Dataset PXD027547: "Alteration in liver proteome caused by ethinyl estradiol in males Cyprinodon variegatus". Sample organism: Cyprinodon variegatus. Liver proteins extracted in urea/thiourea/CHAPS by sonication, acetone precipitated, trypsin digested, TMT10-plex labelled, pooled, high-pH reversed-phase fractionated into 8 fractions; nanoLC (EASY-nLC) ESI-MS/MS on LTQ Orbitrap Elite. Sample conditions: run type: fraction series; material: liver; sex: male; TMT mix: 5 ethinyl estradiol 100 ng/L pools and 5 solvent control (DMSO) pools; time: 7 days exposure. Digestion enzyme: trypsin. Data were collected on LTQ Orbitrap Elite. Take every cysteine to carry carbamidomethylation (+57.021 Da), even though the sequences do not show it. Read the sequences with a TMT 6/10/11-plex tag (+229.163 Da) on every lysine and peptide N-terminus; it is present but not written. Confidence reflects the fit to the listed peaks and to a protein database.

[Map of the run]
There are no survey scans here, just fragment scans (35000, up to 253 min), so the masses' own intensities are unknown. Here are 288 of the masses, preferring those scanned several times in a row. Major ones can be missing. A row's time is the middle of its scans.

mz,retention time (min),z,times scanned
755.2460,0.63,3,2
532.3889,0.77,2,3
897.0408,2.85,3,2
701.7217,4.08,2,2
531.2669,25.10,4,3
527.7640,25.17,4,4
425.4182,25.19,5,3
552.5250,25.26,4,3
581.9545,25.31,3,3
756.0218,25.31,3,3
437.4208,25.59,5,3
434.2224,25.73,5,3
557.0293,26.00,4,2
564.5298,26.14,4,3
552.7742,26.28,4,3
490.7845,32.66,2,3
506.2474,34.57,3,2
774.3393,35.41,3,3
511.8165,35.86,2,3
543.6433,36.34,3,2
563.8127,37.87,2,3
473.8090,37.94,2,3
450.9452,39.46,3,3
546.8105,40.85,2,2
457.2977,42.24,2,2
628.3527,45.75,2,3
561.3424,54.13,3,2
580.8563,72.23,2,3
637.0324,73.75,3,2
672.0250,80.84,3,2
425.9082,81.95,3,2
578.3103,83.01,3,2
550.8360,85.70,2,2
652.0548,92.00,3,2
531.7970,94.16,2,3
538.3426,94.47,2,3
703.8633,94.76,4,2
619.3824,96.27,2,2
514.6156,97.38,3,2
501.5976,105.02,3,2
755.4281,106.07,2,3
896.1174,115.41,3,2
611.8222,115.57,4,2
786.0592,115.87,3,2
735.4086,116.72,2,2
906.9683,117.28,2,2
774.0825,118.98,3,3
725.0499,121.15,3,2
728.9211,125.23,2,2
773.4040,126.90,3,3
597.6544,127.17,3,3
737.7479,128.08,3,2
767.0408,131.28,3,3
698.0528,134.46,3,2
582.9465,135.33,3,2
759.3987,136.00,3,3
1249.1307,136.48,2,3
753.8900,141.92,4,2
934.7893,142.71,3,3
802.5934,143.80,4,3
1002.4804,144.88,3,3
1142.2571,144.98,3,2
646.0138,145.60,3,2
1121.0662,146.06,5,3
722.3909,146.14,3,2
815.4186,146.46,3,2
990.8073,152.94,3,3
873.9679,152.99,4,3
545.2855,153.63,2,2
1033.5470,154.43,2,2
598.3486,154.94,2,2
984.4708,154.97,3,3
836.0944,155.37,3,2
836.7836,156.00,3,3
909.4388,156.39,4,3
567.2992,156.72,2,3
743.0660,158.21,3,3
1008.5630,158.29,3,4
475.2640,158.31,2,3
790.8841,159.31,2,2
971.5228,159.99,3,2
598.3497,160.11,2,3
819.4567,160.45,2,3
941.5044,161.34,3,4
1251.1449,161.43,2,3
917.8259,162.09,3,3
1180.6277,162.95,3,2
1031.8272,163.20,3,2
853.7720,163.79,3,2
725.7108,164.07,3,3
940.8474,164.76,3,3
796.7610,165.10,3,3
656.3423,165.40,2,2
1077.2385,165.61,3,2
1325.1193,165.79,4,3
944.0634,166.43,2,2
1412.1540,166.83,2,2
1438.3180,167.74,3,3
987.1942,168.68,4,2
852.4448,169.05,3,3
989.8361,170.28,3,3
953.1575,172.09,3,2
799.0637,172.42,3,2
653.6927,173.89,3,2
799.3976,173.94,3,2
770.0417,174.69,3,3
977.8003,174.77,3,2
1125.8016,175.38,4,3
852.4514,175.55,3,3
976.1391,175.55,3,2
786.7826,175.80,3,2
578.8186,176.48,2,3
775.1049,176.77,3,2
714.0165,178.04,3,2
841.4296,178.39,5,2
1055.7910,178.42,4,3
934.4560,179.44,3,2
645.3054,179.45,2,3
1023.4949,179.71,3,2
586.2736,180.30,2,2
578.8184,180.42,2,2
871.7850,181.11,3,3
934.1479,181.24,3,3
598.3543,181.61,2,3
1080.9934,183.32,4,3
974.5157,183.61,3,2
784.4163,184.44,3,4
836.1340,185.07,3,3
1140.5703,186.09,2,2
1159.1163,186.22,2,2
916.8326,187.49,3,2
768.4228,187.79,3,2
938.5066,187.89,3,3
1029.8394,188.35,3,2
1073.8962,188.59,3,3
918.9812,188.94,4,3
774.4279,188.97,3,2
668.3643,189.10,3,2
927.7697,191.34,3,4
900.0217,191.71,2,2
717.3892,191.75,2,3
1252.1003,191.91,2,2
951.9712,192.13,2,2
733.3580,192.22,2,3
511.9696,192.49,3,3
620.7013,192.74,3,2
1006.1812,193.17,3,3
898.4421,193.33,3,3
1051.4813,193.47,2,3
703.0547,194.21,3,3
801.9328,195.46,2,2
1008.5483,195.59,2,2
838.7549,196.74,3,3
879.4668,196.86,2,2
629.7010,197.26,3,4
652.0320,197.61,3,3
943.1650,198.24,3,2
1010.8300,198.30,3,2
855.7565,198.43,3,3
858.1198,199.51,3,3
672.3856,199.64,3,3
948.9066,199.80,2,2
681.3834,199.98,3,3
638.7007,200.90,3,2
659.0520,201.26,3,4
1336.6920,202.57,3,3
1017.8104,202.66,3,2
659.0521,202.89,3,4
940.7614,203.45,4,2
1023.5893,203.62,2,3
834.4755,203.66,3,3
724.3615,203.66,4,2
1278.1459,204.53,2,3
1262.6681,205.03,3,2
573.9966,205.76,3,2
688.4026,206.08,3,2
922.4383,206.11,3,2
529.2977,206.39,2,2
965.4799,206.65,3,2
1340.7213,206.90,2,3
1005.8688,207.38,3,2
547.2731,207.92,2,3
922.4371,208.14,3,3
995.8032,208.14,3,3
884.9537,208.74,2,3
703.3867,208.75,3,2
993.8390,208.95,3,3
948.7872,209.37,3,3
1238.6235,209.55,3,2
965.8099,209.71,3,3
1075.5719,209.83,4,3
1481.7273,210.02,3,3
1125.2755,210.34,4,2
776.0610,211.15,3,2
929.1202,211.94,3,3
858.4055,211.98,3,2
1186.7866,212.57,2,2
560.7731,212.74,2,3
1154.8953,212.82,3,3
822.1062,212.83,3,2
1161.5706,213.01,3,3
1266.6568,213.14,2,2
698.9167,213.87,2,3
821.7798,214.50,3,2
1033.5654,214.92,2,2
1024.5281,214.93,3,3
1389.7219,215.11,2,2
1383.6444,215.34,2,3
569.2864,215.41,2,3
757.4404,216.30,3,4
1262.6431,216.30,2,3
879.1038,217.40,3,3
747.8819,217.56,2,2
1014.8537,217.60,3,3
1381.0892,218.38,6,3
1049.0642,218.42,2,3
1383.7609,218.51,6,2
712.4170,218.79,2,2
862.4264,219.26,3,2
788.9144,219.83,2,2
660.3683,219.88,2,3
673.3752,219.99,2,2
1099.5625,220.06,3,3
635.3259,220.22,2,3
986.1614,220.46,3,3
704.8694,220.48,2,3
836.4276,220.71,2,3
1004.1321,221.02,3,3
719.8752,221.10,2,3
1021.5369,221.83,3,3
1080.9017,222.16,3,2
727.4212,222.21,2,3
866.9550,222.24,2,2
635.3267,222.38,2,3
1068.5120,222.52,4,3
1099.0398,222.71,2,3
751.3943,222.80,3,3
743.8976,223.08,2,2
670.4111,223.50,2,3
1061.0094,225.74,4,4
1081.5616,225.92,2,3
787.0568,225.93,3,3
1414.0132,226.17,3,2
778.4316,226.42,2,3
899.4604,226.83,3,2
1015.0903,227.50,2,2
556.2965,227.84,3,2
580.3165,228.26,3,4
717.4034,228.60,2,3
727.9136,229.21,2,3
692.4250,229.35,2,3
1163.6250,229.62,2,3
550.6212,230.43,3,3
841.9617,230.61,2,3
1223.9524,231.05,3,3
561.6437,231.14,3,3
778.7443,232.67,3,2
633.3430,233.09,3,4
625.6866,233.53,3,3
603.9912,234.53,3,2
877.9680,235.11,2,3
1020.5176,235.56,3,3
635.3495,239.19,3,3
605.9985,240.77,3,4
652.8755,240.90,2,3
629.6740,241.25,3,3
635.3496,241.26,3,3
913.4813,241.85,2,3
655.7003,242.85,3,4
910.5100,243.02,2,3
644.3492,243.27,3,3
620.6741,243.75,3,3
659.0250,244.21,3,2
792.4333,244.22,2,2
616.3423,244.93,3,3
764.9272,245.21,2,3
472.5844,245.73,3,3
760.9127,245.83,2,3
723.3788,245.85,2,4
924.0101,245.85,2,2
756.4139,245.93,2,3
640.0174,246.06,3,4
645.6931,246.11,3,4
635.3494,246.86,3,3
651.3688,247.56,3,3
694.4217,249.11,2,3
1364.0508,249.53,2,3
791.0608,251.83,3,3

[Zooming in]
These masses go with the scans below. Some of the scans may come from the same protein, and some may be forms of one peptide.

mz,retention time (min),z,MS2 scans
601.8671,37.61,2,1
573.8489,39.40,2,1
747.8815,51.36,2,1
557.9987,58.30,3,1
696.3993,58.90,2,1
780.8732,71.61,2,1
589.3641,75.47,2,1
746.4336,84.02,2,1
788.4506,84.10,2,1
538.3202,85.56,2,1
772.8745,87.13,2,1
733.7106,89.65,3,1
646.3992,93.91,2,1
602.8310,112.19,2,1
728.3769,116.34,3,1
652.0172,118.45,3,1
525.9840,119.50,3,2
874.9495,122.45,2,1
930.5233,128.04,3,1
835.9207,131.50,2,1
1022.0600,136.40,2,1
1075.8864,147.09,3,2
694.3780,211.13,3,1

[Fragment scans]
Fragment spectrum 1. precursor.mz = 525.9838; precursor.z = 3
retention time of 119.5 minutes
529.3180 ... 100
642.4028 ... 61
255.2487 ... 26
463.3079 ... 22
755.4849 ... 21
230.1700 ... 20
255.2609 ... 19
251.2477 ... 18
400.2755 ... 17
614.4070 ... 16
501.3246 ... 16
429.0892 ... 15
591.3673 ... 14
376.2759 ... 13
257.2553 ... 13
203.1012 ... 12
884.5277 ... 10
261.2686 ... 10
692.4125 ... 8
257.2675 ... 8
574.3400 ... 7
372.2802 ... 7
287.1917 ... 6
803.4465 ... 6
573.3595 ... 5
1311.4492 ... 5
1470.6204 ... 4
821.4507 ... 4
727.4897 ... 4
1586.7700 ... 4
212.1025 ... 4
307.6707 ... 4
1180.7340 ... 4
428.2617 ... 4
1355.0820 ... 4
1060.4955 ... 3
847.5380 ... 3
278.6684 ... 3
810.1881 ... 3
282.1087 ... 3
Proposed peptide: GLELLETQSK
Est. probability: 0.99
Runners-up: none
From: Presequence protease, mitochondrial (A0A3Q2GDE1)
What each peak is:
529.3180,b(3)
642.4028,b(4)
463.3079,y(2)
755.4849,b(5)
230.1700,cleaved tag
400.2755,b(2)
614.4070,a(4)
501.3246,a(3)
591.3673,y(3)
376.2759,y(1)
884.5277,b(6)
692.4125,y(4)
574.3400,y(3)-NH3
372.2802,a(2)
287.1917,b(1)
803.4465,y(5)-H2O
573.3595,y(3)-H2O
821.4507,y(5)
727.4897,a(5)

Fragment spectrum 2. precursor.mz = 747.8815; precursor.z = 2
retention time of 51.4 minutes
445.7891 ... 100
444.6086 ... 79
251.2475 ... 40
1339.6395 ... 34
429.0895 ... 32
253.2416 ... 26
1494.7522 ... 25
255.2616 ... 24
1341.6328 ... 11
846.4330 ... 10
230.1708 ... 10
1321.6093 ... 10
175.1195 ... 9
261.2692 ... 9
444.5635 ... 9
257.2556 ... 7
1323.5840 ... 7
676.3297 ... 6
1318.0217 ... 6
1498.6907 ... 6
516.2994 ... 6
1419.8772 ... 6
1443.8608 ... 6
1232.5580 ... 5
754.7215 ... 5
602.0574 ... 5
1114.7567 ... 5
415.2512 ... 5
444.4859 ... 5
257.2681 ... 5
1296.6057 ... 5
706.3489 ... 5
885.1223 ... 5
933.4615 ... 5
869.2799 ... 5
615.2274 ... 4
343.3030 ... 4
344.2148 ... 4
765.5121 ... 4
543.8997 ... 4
Proposed peptide: GGATCLGSASQTR
Est. probability: 0.90
Runners-up: none
From: Complement C8 alpha chain (A0A3Q2E5N9)
What each peak is:
1494.7522,p
846.4330,b(7)
230.1708,cleaved tag
175.1195,y(1)
676.3297,b(5)
516.2994,b(4)
415.2512,b(3)
706.3489,y(7)
933.4615,b(8)
344.2148,b(2)

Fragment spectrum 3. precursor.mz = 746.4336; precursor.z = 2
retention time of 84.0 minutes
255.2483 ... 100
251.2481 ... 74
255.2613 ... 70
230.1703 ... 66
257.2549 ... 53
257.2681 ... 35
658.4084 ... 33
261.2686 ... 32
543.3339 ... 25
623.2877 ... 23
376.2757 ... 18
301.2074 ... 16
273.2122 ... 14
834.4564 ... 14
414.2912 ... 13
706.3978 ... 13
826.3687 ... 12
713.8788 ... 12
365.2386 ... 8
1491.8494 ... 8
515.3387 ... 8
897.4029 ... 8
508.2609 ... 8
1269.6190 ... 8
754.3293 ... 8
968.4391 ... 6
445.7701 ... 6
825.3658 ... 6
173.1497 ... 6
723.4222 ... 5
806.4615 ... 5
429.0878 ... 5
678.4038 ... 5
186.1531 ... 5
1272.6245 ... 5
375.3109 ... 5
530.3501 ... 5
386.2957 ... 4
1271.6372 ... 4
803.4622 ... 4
Proposed peptide: ALEYQPGQK
Est. probability: 0.99
Runners-up: none
From: Presequence protease, mitochondrial (A0A3Q2GDE1)
What each peak is:
230.1703,cleaved tag
658.4084,y(4)
543.3339,b(3)
376.2757,y(1)
301.2074,b(1)
273.2122,a(1)
834.4564,b(5)
414.2912,b(2)
706.3978,b(4)
1491.8494,p
515.3387,a(3)
806.4615,a(5)
678.4038,a(4)
386.2957,a(2)

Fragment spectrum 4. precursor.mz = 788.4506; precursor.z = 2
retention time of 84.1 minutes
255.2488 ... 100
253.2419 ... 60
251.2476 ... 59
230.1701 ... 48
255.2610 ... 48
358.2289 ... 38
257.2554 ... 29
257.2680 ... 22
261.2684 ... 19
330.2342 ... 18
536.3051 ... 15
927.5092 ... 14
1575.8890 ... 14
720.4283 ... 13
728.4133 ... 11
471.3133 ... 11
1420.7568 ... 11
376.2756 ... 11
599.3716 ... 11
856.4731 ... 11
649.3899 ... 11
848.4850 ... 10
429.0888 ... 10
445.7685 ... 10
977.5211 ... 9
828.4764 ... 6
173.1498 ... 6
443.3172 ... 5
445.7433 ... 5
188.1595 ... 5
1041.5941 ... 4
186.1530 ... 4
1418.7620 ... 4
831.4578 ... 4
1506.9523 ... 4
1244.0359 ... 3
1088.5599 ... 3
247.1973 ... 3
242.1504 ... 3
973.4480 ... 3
Proposed peptide: QIQEQALCK
Est. probability: 0.99
Runners-up: none
From: Presequence protease, mitochondrial (A0A3Q2GDE1)
What each peak is:
230.1701,cleaved tag
358.2289,b(1)
330.2342,a(1)
536.3051,y(2)
927.5092,b(6)
1575.8890,p
720.4283,y(4)
728.4133,b(4)
471.3133,b(2)
376.2756,y(1)
599.3716,b(3)
856.4731,b(5)
649.3899,y(3)
848.4850,y(5)
977.5211,y(6)
828.4764,a(5)
443.3172,a(2)
831.4578,y(5)-NH3
1088.5599,y(7)-NH3

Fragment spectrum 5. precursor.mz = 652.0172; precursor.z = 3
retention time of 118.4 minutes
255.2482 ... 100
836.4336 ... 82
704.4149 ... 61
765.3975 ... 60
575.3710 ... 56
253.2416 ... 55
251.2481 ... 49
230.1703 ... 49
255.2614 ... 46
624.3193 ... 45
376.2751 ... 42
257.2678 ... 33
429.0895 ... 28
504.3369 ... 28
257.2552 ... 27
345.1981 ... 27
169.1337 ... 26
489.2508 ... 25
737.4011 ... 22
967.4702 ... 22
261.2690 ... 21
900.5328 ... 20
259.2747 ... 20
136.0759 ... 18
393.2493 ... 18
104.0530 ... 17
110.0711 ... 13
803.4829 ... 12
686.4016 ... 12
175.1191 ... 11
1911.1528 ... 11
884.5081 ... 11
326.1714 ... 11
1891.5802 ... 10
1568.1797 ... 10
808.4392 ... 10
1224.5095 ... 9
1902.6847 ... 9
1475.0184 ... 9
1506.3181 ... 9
Proposed peptide: N(+0.98)GSYIAMSPVEAQK
Est. probability: 0.99
Runners-up: none
From: Scavenger receptor class B, member 2a (A0A3Q2E7Y1)
What each peak is:
836.4336,b(6)
704.4149,y(4)
765.3975,b(5)
575.3710,y(3)
230.1703,cleaved tag
376.2751,y(1)
504.3369,y(2)
345.1981,b(1)
489.2508,b(3)
737.4011,a(5)
967.4702,b(7)
900.5328,y(6)
136.0759,imm. Y
104.0530,imm. M
803.4829,y(5)
686.4016,y(4)-H2O
326.1714,internal PVE
808.4392,a(6)

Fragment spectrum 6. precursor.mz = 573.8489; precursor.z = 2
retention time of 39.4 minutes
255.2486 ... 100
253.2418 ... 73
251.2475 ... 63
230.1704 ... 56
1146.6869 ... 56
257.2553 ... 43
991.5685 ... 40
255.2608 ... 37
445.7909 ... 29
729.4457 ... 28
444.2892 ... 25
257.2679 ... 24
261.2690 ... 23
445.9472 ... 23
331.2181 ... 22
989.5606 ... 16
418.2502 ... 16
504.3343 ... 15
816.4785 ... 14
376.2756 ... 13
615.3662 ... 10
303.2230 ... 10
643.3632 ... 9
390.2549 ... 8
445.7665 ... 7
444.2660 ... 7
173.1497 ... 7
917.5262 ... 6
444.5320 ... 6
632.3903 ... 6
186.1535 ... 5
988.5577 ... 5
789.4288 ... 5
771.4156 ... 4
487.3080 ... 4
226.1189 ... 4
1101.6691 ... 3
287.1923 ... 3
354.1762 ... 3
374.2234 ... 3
Proposed peptide: TSPAGQK
Est. probability: 0.75
Runners-up: none
From: Uncharacterized LOC107084528 (A0A3Q2DHT7), if the peptide is right
What each peak is:
230.1704,cleaved tag
1146.6869,p
729.4457,y(5)
331.2181,b(1)
418.2502,b(2)
504.3343,y(2)
816.4785,y(6)
376.2756,y(1)
615.3662,y(4)-NH3
303.2230,a(1)
643.3632,b(5)
390.2549,a(2)
632.3903,y(4)
771.4156,b(6)
487.3080,a(3)

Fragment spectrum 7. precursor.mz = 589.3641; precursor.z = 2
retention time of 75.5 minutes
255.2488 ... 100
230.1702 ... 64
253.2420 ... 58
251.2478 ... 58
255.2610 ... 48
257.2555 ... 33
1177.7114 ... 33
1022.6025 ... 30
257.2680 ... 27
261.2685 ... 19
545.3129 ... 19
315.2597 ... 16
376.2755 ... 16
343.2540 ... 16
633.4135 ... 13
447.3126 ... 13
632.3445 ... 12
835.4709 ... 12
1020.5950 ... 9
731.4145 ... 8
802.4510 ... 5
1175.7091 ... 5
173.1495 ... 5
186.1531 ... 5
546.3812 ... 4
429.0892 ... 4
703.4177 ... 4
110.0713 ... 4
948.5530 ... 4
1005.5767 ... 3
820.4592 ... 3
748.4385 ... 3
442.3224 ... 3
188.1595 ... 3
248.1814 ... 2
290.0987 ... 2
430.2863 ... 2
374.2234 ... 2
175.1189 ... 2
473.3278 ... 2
Proposed peptide: ISDSVAK
Est. probability: 0.95
Runners-up: none
From: Presequence protease, mitochondrial (A0A3Q2GDE1)
What each peak is:
230.1702,cleaved tag
1177.7114,p
545.3129,b(3)
315.2597,a(1)
376.2755,y(1)
343.2540,b(1)
633.4135,y(4)
447.3126,y(2)
632.3445,b(4)
835.4709,y(6)
731.4145,b(5)
802.4510,b(6)
546.3812,y(3)
703.4177,a(5)
748.4385,y(5)
290.0987,internal SDS
430.2863,b(2)

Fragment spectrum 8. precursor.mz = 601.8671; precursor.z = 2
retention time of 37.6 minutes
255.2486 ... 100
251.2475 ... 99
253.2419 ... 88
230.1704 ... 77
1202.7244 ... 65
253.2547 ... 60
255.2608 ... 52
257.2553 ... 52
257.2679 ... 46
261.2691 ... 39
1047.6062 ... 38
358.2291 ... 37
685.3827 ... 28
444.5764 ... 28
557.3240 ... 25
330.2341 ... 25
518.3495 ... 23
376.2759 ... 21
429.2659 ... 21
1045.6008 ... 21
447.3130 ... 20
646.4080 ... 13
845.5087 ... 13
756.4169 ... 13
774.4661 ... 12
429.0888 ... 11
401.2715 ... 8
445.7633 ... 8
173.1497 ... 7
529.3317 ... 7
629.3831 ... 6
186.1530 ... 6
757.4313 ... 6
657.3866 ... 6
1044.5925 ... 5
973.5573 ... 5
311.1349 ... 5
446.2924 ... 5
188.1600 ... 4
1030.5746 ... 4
Proposed peptide: QAQQAAK
Est. probability: 0.99
Runners-up: none
From: Enhancer of rudimentary homolog (A0A3Q2FD26)
What each peak is:
230.1704,cleaved tag
1202.7244,p
358.2291,b(1)
685.3827,b(4)
557.3240,b(3)
330.2341,a(1)
518.3495,y(3)
376.2759,y(1)
429.2659,b(2)
447.3130,y(2)
646.4080,y(4)
845.5087,y(6)
756.4169,b(5)
774.4661,y(5)
401.2715,a(2)
529.3317,a(3)
629.3831,y(4)-NH3
657.3866,a(4)

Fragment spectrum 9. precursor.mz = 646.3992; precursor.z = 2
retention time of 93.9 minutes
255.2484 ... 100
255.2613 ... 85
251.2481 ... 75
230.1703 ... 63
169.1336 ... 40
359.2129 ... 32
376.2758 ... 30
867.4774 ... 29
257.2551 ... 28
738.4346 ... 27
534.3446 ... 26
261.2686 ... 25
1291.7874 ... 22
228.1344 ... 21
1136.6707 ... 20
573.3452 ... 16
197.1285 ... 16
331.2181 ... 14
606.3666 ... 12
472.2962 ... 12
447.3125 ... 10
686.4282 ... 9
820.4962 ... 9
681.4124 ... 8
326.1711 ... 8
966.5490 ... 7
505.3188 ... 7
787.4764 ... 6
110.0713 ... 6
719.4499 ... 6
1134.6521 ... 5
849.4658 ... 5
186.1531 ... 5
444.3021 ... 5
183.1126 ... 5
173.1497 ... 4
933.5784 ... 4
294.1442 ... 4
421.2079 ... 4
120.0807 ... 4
Proposed peptide: EITLTEK
Est. probability: 0.95
Runners-up: none
From: Scavenger receptor class B, member 2a (A0A3Q2E7Y1)
What each peak is:
230.1703,cleaved tag
359.2129,b(1)
376.2758,y(1)
1291.7874,p
573.3452,b(3)
331.2181,a(1)
606.3666,y(3)
472.2962,b(2)
686.4282,b(4)
820.4962,y(5)
505.3188,y(2)
787.4764,b(5)
719.4499,y(4)
444.3021,a(2)
933.5784,y(6)

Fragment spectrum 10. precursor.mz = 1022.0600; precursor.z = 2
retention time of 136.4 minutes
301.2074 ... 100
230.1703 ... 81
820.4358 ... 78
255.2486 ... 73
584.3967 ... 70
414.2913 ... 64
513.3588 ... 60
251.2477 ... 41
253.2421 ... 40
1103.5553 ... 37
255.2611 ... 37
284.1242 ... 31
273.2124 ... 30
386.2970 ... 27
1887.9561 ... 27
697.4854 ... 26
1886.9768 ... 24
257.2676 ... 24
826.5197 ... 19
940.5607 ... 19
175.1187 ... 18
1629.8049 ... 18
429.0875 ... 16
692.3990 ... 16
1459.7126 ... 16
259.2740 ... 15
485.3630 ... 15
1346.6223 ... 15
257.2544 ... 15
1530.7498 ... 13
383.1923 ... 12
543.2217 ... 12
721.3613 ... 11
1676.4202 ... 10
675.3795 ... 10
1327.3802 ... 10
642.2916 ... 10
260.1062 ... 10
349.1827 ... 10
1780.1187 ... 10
Proposed peptide: AIVAIENPADVCVISSR
Est. probability: 0.99
Runners-up: none
From: Small ribosomal subunit protein uS2 (RPSA, A0A3Q2CKS0)
What each peak is:
301.2074,b(1)
230.1703,cleaved tag
820.4358,y(7)
584.3967,b(4)
414.2913,b(2)
513.3588,b(3)
1103.5553,y(10)
284.1242,internal PAD
273.2124,a(1)
386.2970,a(2)
697.4854,b(5)
826.5197,b(6)
940.5607,b(7)
175.1187,y(1)
1629.8049,y(15)
1459.7126,y(13)
485.3630,a(3)
1346.6223,y(12)
1530.7498,y(14)
383.1923,internal PADV
543.2217,internal PADVC
721.3613,y(6)
642.2916,internal PADVCV
260.1062,internal VC
349.1827,y(3)

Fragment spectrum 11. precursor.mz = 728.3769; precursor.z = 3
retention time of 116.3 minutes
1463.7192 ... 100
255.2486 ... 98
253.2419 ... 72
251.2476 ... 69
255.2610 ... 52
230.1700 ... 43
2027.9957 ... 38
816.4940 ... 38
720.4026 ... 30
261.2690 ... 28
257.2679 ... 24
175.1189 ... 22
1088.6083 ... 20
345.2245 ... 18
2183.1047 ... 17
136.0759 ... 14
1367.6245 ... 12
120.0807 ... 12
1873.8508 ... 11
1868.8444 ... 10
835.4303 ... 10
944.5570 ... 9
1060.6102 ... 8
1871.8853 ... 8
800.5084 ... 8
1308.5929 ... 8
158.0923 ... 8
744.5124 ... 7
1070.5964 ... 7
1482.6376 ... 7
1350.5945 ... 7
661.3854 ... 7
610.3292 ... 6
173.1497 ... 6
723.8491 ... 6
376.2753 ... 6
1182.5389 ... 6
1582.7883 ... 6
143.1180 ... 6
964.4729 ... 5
Proposed peptide: NKDQGSMEDFVEGLR
Est. probability: 0.99
Runners-up: none
From: EF-hand domain-containing protein (A0A3Q2DI71)
What each peak is:
1463.7192,b(9)
230.1700,cleaved tag
816.4940,b(3)
720.4026,y(6)
175.1189,y(1)
1088.6083,b(6)
345.2245,y(3)
2183.1047,p
1367.6245,y(12)
120.0807,imm. F
835.4303,y(7)
944.5570,b(4)
1060.6102,a(6)
158.0923,y(1)-NH3
1070.5964,b(6)-H2O
1350.5945,y(12)-NH3
610.3292,b(7)^2
723.8491,b(9)-NH3^2
1182.5389,y(10)
964.4729,y(8)

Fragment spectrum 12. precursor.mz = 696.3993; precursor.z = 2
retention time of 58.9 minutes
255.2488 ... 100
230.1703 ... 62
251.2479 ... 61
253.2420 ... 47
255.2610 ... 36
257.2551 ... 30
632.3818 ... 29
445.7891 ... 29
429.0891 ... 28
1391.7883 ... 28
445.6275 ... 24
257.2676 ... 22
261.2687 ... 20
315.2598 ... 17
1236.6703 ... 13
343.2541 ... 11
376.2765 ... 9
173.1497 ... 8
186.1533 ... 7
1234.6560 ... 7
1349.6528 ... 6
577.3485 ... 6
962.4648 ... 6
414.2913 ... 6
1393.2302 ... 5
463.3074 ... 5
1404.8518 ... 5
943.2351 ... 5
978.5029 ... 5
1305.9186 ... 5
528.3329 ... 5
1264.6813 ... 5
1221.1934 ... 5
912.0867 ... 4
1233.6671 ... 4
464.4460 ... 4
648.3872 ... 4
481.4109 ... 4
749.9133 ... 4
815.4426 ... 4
Proposed peptide: LANSEANSK
Est. probability: 0.90
Runners-up: none
From: Pleckstrin homology domain-containing family F member 2 (A0A3Q2G3D4)
What each peak is:
230.1703,cleaved tag
1391.7883,p
315.2598,a(1)
343.2541,b(1)
376.2765,y(1)
577.3485,y(3)
414.2913,b(2)
463.3074,y(2)
978.5029,y(7)
528.3329,b(3)
648.3872,y(4)
815.4426,b(6)

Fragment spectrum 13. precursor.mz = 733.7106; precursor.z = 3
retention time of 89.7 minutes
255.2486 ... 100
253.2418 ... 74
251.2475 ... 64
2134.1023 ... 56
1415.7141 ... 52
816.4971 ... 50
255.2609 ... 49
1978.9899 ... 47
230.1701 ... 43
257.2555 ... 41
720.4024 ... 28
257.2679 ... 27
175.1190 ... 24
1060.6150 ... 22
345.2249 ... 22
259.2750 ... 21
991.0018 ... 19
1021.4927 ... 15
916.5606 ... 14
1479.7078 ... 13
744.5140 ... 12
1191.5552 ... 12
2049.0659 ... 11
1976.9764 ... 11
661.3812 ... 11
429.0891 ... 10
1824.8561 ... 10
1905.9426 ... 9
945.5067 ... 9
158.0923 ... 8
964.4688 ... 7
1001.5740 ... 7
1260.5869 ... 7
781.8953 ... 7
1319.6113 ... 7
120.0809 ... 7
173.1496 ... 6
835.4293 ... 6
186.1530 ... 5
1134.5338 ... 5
Relative to scan 11, this peptide measures about 16.00 Da heavier. The peaks in common include scan 11's b(3), y(1), y(3), y(6), y(7) and y(8). Moved by the same mass: scan 11's b(9) to 1479.7078.
Proposed peptide: NKDQGSM(+15.99)EDFVEGLR
Est. probability: 0.99
Runners-up: none
From: EF-hand domain-containing protein (A0A3Q2DI71)
What each peak is:
1415.7141,b(9)-CH4SO
816.4971,b(3)
230.1701,cleaved tag
720.4024,y(6)
175.1190,y(1)
345.2249,y(3)
1479.7078,b(9)
1191.5552,y(11)-CH4SO
158.0923,y(1)-NH3
964.4688,y(8)
1001.5740,b(5)
1319.6113,y(12)-CH4SO
120.0809,imm. F
835.4293,y(7)
1134.5338,y(10)-CH4SO

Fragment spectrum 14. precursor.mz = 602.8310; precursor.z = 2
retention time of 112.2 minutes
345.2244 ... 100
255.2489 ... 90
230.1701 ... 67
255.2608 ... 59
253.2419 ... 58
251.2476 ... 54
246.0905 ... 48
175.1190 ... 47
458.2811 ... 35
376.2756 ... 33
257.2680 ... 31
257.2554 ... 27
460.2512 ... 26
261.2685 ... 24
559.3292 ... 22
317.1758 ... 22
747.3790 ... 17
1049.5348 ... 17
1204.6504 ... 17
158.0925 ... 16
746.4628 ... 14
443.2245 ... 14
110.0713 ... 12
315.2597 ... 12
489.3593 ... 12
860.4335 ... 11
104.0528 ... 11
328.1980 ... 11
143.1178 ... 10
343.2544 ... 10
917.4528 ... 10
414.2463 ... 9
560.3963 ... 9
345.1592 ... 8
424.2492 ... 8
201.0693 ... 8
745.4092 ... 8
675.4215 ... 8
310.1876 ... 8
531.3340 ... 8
Proposed peptide: IDTWN(+0.98)GLR
Est. probability: 0.99
Runners-up: none
From: Scavenger receptor class B, member 2a (A0A3Q2E7Y1)
What each peak is:
345.2244,y(3)
230.1701,cleaved tag
175.1190,y(1)
458.2811,b(2)
460.2512,y(4)
559.3292,b(3)
747.3790,y(6)
1204.6504,p
158.0925,y(1)-NH3
443.2245,y(4)-NH3
315.2597,a(1)
860.4335,b(5)
328.1980,y(3)-NH3
343.2544,b(1)
917.4528,b(6)
745.4092,b(4)
531.3340,a(3)

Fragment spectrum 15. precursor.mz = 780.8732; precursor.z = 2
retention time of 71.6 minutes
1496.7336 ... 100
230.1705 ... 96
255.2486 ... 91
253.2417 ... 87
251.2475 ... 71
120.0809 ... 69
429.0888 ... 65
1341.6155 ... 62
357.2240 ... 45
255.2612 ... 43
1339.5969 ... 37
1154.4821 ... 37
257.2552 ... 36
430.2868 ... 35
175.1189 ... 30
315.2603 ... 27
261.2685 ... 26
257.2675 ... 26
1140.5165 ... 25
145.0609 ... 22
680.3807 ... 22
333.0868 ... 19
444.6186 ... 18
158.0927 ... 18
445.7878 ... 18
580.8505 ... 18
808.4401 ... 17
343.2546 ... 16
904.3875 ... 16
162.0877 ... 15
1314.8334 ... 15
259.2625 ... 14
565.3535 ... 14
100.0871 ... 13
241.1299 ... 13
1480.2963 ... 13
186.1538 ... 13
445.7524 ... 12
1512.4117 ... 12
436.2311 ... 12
Proposed peptide: ISYSQCGDVM(+15.99)R
Est. probability: 0.99
Runners-up: none
From: EF-hand domain-containing protein (A0A3Q2DI71)
What each peak is:
230.1705,cleaved tag
357.2240,y(3)-CH4SO
1154.4821,y(10)-CH4SO
430.2868,b(2)
175.1189,y(1)
315.2603,a(1)
1140.5165,b(8)
680.3807,b(4)
158.0927,y(1)-NH3
808.4401,b(5)
343.2546,b(1)
565.3535,a(3)

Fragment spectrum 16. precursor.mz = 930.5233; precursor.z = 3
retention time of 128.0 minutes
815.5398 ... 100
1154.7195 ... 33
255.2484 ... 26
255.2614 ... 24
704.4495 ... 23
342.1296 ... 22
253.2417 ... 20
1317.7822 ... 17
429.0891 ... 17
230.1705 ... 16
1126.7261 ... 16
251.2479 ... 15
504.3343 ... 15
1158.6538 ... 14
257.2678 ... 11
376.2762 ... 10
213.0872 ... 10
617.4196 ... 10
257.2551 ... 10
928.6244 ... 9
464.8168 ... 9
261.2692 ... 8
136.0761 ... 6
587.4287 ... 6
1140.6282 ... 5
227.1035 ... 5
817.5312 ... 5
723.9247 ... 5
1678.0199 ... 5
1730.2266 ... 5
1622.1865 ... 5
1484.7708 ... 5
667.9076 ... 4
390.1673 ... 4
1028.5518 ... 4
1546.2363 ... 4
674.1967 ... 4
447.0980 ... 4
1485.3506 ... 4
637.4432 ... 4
Proposed peptide: KIDLPEYQGEPDEISIQK
Est. probability: 0.99
Runners-up: none
From: Inosine triphosphate pyrophosphatase (ITPA, A0A3Q2CCM0)
What each peak is:
815.5398,b(3)
1154.7195,b(6)
704.4495,y(4)
342.1296,internal EPD
1317.7822,b(7)
230.1705,cleaved tag
1126.7261,a(6)
504.3343,y(2)
1158.6538,y(8)
376.2762,y(1)
213.0872,internal PD
617.4196,y(3)
928.6244,b(4)
464.8168,b(4)^2
136.0761,imm. Y
587.4287,b(1)
227.1035,internal PE
817.5312,y(5)
390.1673,internal PEY

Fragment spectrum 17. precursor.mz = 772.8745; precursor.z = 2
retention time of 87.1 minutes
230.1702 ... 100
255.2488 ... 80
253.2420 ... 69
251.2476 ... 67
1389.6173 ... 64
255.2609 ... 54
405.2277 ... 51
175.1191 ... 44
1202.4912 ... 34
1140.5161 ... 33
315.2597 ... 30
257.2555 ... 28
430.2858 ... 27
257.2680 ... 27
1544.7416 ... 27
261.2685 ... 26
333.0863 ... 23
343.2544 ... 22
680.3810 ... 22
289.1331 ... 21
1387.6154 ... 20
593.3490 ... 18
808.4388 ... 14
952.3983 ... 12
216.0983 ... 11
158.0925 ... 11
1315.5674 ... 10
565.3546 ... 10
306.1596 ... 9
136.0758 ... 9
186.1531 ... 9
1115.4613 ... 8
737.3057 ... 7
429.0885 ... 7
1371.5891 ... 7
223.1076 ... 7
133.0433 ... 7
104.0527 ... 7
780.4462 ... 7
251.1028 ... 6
Compared with scan 15, the neutral mass is about 16.00 Da lighter. Recurring here: scan 15's b(1), b(2), b(4), b(5), b(8) and y(1).
Proposed peptide: ISYSQCGDVMR
Est. probability: 0.99
Runners-up: none
From: EF-hand domain-containing protein (A0A3Q2DI71)
What each peak is:
230.1702,cleaved tag
405.2277,y(3)
175.1191,y(1)
1202.4912,y(10)
1140.5161,b(8)
315.2597,a(1)
430.2858,b(2)
1544.7416,p
333.0863,internal CGD
343.2544,b(1)
680.3810,b(4)
289.1331,y(2)-NH3
593.3490,b(3)
808.4388,b(5)
952.3983,y(8)
158.0925,y(1)-NH3
565.3546,a(3)
306.1596,y(2)
136.0758,imm. Y
1115.4613,y(9)
737.3057,y(6)
133.0433,imm. C(cam)
104.0527,imm. M
780.4462,a(5)

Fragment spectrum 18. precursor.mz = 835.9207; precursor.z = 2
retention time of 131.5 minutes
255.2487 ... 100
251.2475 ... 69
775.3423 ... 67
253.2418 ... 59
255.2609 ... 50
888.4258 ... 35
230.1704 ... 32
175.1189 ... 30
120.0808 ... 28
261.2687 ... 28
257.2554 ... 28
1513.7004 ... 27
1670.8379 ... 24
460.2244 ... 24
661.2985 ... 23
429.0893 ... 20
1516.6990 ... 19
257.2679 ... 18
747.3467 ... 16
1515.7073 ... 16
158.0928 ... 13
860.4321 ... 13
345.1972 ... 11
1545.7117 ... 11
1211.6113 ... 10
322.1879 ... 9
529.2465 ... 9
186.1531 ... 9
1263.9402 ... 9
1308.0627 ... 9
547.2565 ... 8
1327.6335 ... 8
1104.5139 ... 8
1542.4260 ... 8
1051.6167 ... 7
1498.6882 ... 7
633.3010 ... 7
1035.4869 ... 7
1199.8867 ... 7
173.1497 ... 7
Proposed peptide: DDSNNLFSVQFR
Est. probability: 0.99
Runners-up: none
From: Presequence protease, mitochondrial (A0A3Q2GDE1)
What each peak is:
775.3423,b(5)
888.4258,b(6)
230.1704,cleaved tag
175.1189,y(1)
120.0808,imm. F
1670.8379,p
460.2244,b(2)
661.2985,b(4)
747.3467,a(5)
158.0928,y(1)-NH3
860.4321,a(6)
345.1972,b(1)
1211.6113,y(10)
322.1879,y(2)
529.2465,b(3)-H2O
547.2565,b(3)
1104.5139,b(8)-H2O
633.3010,a(4)
1035.4869,b(7)

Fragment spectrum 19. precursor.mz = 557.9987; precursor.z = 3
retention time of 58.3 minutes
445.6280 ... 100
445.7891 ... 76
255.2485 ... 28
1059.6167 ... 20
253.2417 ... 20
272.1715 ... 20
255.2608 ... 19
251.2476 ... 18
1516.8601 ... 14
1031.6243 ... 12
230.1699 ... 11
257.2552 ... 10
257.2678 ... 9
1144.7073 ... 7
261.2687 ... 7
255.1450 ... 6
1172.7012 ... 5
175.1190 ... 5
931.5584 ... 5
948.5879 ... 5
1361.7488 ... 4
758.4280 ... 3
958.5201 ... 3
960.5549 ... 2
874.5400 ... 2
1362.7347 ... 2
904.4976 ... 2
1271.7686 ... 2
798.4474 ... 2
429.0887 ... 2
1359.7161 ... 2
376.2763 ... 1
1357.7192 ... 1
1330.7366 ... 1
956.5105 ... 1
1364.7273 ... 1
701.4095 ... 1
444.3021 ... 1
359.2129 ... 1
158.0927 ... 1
Proposed peptide: GKTEGQIVEPR
Est. probability: 0.99
Runners-up: none
From: Inosine triphosphate pyrophosphatase (ITPA, A0A3Q2CCM0)
What each peak is:
1059.6167,b(6)
272.1715,y(2)
1031.6243,a(6)
230.1699,cleaved tag
1144.7073,a(7)
255.1450,y(2)-NH3
1172.7012,b(7)
175.1190,y(1)
931.5584,b(5)
874.5400,b(4)
1271.7686,b(8)
798.4474,y(7)
158.0927,y(1)-NH3

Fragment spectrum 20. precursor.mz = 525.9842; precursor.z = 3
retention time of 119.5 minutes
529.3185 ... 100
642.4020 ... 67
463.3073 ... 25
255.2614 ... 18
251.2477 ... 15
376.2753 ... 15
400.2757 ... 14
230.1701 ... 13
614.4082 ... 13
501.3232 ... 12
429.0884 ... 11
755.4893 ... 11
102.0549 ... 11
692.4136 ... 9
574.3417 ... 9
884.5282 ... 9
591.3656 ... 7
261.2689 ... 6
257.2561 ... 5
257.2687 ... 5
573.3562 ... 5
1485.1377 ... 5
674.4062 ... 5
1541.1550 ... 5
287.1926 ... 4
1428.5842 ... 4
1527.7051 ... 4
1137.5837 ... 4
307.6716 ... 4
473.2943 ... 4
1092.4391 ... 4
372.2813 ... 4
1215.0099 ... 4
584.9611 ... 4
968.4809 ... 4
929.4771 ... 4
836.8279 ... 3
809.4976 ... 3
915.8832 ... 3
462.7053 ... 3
Same precursor as scan 1 and at about the same time. The peaks in common include that scan's b(3), b(4), b(5), b(6), y(1), y(2), y(3) and y(4).
Proposed peptide: GLELLETQSK
Est. probability: 0.99
Runners-up: none
From: Presequence protease, mitochondrial (A0A3Q2GDE1)
What each peak is:
529.3185,b(3)
642.4020,b(4)
463.3073,y(2)
376.2753,y(1)
400.2757,b(2)
230.1701,cleaved tag
614.4082,a(4)
501.3232,a(3)
755.4893,b(5)
102.0549,imm. E
692.4136,y(4)
574.3417,y(3)-NH3
884.5282,b(6)
591.3656,y(3)
573.3562,y(3)-H2O
674.4062,y(4)-H2O
287.1926,b(1)
372.2813,a(2)

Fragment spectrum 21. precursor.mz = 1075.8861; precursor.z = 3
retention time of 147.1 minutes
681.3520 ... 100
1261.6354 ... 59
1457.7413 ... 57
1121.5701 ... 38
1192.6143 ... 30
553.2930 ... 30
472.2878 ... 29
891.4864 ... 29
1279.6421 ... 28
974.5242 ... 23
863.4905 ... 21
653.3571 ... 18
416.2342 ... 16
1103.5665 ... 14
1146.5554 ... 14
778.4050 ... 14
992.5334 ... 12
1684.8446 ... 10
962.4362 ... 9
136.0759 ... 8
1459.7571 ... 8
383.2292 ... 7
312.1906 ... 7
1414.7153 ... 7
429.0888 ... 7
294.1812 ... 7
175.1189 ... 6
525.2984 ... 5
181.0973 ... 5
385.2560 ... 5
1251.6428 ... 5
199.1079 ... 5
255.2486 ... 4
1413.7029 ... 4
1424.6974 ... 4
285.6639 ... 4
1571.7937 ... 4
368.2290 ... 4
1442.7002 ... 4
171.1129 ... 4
Proposed peptide: ADHQPLTEASYVNIPTIALCNTDSPLR
Est. probability: 0.99
Runners-up: none
From: Small ribosomal subunit protein uS2 (RPSA, A0A3Q2CKS0)
What each peak is:
681.3520,b(4)
1261.6354,b(10)-H2O
1457.7413,y(13)
1121.5701,b(8)
1192.6143,b(9)
553.2930,b(3)
472.2878,y(4)
891.4864,b(6)
1279.6421,b(10)
974.5242,b(7)-H2O
863.4905,a(6)
653.3571,a(4)
416.2342,b(2)
1103.5665,b(8)-H2O
1146.5554,y(10)
778.4050,b(5)
992.5334,b(7)
962.4362,y(8)
136.0759,imm. Y
383.2292,internal PTIA
312.1906,internal PLT
1414.7153,a(11)
294.1812,internal PLT-H2O
175.1189,y(1)
525.2984,a(3)
181.0973,internal PT-H2O
385.2560,y(3)
199.1079,internal PT
1424.6974,b(11)-H2O
368.2290,y(3)-NH3
1442.7002,b(11)
171.1129,internal PT-CO

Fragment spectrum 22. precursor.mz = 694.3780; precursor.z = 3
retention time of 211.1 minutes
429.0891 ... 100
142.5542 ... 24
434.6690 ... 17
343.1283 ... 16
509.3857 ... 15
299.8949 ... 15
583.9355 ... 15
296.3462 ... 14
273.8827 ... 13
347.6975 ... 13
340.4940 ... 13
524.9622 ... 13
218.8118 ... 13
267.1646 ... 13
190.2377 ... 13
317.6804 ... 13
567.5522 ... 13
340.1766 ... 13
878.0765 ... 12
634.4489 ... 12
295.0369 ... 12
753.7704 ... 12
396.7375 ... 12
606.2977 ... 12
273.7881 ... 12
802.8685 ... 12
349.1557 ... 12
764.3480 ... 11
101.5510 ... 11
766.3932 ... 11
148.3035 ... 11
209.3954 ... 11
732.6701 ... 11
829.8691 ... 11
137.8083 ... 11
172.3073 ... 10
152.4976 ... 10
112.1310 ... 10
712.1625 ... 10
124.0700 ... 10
Proposed peptide: unidentified

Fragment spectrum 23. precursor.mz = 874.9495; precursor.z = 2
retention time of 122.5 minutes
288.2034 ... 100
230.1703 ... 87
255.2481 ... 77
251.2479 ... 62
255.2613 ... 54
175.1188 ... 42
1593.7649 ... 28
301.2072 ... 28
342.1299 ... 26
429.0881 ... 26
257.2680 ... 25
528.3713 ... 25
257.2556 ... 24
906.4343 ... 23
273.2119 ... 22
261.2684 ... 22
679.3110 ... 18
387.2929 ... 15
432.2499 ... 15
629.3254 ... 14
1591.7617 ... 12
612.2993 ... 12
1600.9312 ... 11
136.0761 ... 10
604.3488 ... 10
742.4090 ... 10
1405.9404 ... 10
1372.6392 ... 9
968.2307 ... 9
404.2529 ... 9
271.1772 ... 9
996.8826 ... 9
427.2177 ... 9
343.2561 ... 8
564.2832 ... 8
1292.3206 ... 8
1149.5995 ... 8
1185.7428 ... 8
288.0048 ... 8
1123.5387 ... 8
Proposed peptide: AMCSLNTLPEDLR
Est. probability: 0.99
Runners-up: none
From: Presequence protease, mitochondrial (A0A3Q2GDE1)
What each peak is:
288.2034,y(2)
230.1703,cleaved tag
175.1188,y(1)
301.2072,b(1)
342.1299,internal PED
906.4343,b(6)
273.2119,a(1)
679.3110,b(4)
432.2499,b(2)
629.3254,y(5)
612.2993,y(5)-NH3
742.4090,y(6)
404.2529,a(2)
271.1772,y(2)-NH3
564.2832,a(3)

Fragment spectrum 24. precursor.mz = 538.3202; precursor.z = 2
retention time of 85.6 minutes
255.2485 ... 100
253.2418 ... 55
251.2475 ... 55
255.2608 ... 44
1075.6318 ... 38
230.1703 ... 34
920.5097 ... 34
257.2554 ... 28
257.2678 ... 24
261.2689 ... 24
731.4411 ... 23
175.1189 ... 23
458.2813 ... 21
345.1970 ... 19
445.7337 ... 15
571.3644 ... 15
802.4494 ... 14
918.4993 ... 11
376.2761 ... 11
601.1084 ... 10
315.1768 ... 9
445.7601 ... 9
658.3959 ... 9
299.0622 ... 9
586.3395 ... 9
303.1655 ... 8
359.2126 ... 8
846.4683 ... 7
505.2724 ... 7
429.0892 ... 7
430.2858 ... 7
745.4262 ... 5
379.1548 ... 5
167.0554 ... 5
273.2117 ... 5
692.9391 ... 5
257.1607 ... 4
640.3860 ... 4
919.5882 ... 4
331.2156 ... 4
Proposed peptide: DLLSSGVR
Est. probability: 0.95
Runners-up: none
From: Ubiquitin carboxyl-terminal hydrolase (A0A3Q2DKT5)
What each peak is:
1075.6318,p
230.1703,cleaved tag
731.4411,y(7)
175.1189,y(1)
458.2813,b(2)
345.1970,b(1)
571.3644,b(3)
802.4494,b(6)
658.3959,b(4)
505.2724,y(5)
430.2858,a(2)
745.4262,b(5)
257.1607,y(2)-NH3
640.3860,b(4)-H2O

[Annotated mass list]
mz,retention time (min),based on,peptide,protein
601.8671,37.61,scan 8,QAQQAAK,Enhancer of rudimentary homolog (A0A3Q2FD26)
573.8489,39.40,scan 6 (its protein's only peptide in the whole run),TSPAGQK (uncertain),"Uncharacterized LOC107084528 (A0A3Q2DHT7), if the peptide is right (rests on one peptide)"
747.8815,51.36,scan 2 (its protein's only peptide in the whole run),GGATCLGSASQTR,Complement C8 alpha chain (A0A3Q2E5N9) (rests on one peptide)
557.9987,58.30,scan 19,GKTEGQIVEPR,ITPA
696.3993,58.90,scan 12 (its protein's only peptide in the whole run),LANSEANSK,Pleckstrin homology domain-containing family F member 2 (A0A3Q2G3D4) (rests on one peptide)
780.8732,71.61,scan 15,ISYSQCGDVM(+15.99)R,EF-hand domain-containing protein (A0A3Q2DI71)
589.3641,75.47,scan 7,ISDSVAK,"Presequence protease, mitochondrial (A0A3Q2GDE1)"
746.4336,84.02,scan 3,ALEYQPGQK,"Presequence protease, mitochondrial (A0A3Q2GDE1)"
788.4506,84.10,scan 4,QIQEQALCK,"Presequence protease, mitochondrial (A0A3Q2GDE1)"
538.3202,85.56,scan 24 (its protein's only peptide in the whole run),DLLSSGVR,Ubiquitin carboxyl-terminal hydrolase (A0A3Q2DKT5) (rests on one peptide)
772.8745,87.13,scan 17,ISYSQCGDVMR,EF-hand domain-containing protein (A0A3Q2DI71)
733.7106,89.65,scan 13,NKDQGSM(+15.99)EDFVEGLR,EF-hand domain-containing protein (A0A3Q2DI71)
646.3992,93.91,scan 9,EITLTEK,"Scavenger receptor class B, member 2a (A0A3Q2E7Y1)"
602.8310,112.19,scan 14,IDTWN(+0.98)GLR,"Scavenger receptor class B, member 2a (A0A3Q2E7Y1)"
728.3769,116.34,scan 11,NKDQGSMEDFVEGLR,EF-hand domain-containing protein (A0A3Q2DI71)
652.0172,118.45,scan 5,N(+0.98)GSYIAMSPVEAQK,"Scavenger receptor class B, member 2a (A0A3Q2E7Y1)"
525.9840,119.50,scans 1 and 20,GLELLETQSK,"Presequence protease, mitochondrial (A0A3Q2GDE1)"
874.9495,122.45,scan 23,AMCSLNTLPEDLR,"Presequence protease, mitochondrial (A0A3Q2GDE1)"
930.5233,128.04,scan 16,KIDLPEYQGEPDEISIQK,ITPA
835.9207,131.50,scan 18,DDSNNLFSVQFR,"Presequence protease, mitochondrial (A0A3Q2GDE1)"
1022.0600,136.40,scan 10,AIVAIENPADVCVISSR,RPSA
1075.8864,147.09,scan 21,ADHQPLTEASYVNIPTIALCNTDSPLR,RPSA
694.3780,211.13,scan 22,unlabelled,-

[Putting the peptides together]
- Scans 1, 3, 4, 7, 18, 20 and 23: 6 peptides of Presequence protease, mitochondrial (A0A3Q2GDE1). These scans cover residues 35-43, 80-91, 277-285, 465-471, 539-548 and 597-609 of its 1026 residues.
- Scans 5, 9 and 14: 3 peptides of Scavenger receptor class B, member 2a (A0A3Q2E7Y1). These scans cover residues 42-48, 232-239 and 516-529 of its 530 residues.
- Scans 10 and 21: 2 peptides of Small ribosomal subunit protein uS2 (RPSA, A0A3Q2CKS0). These scans cover residues 64-80 and 129-155 of its 309 residues.
- Scans 11, 13, 15 and 17: 2 peptides of EF-hand domain-containing protein (A0A3Q2DI71). These scans cover residues 27-37 and 80-94 of its 151 residues.
- Scans 16 and 19: 2 peptides of Inosine triphosphate pyrophosphatase (ITPA, A0A3Q2CCM0). These scans cover residues 39-56 and 133-143 of its 209 residues.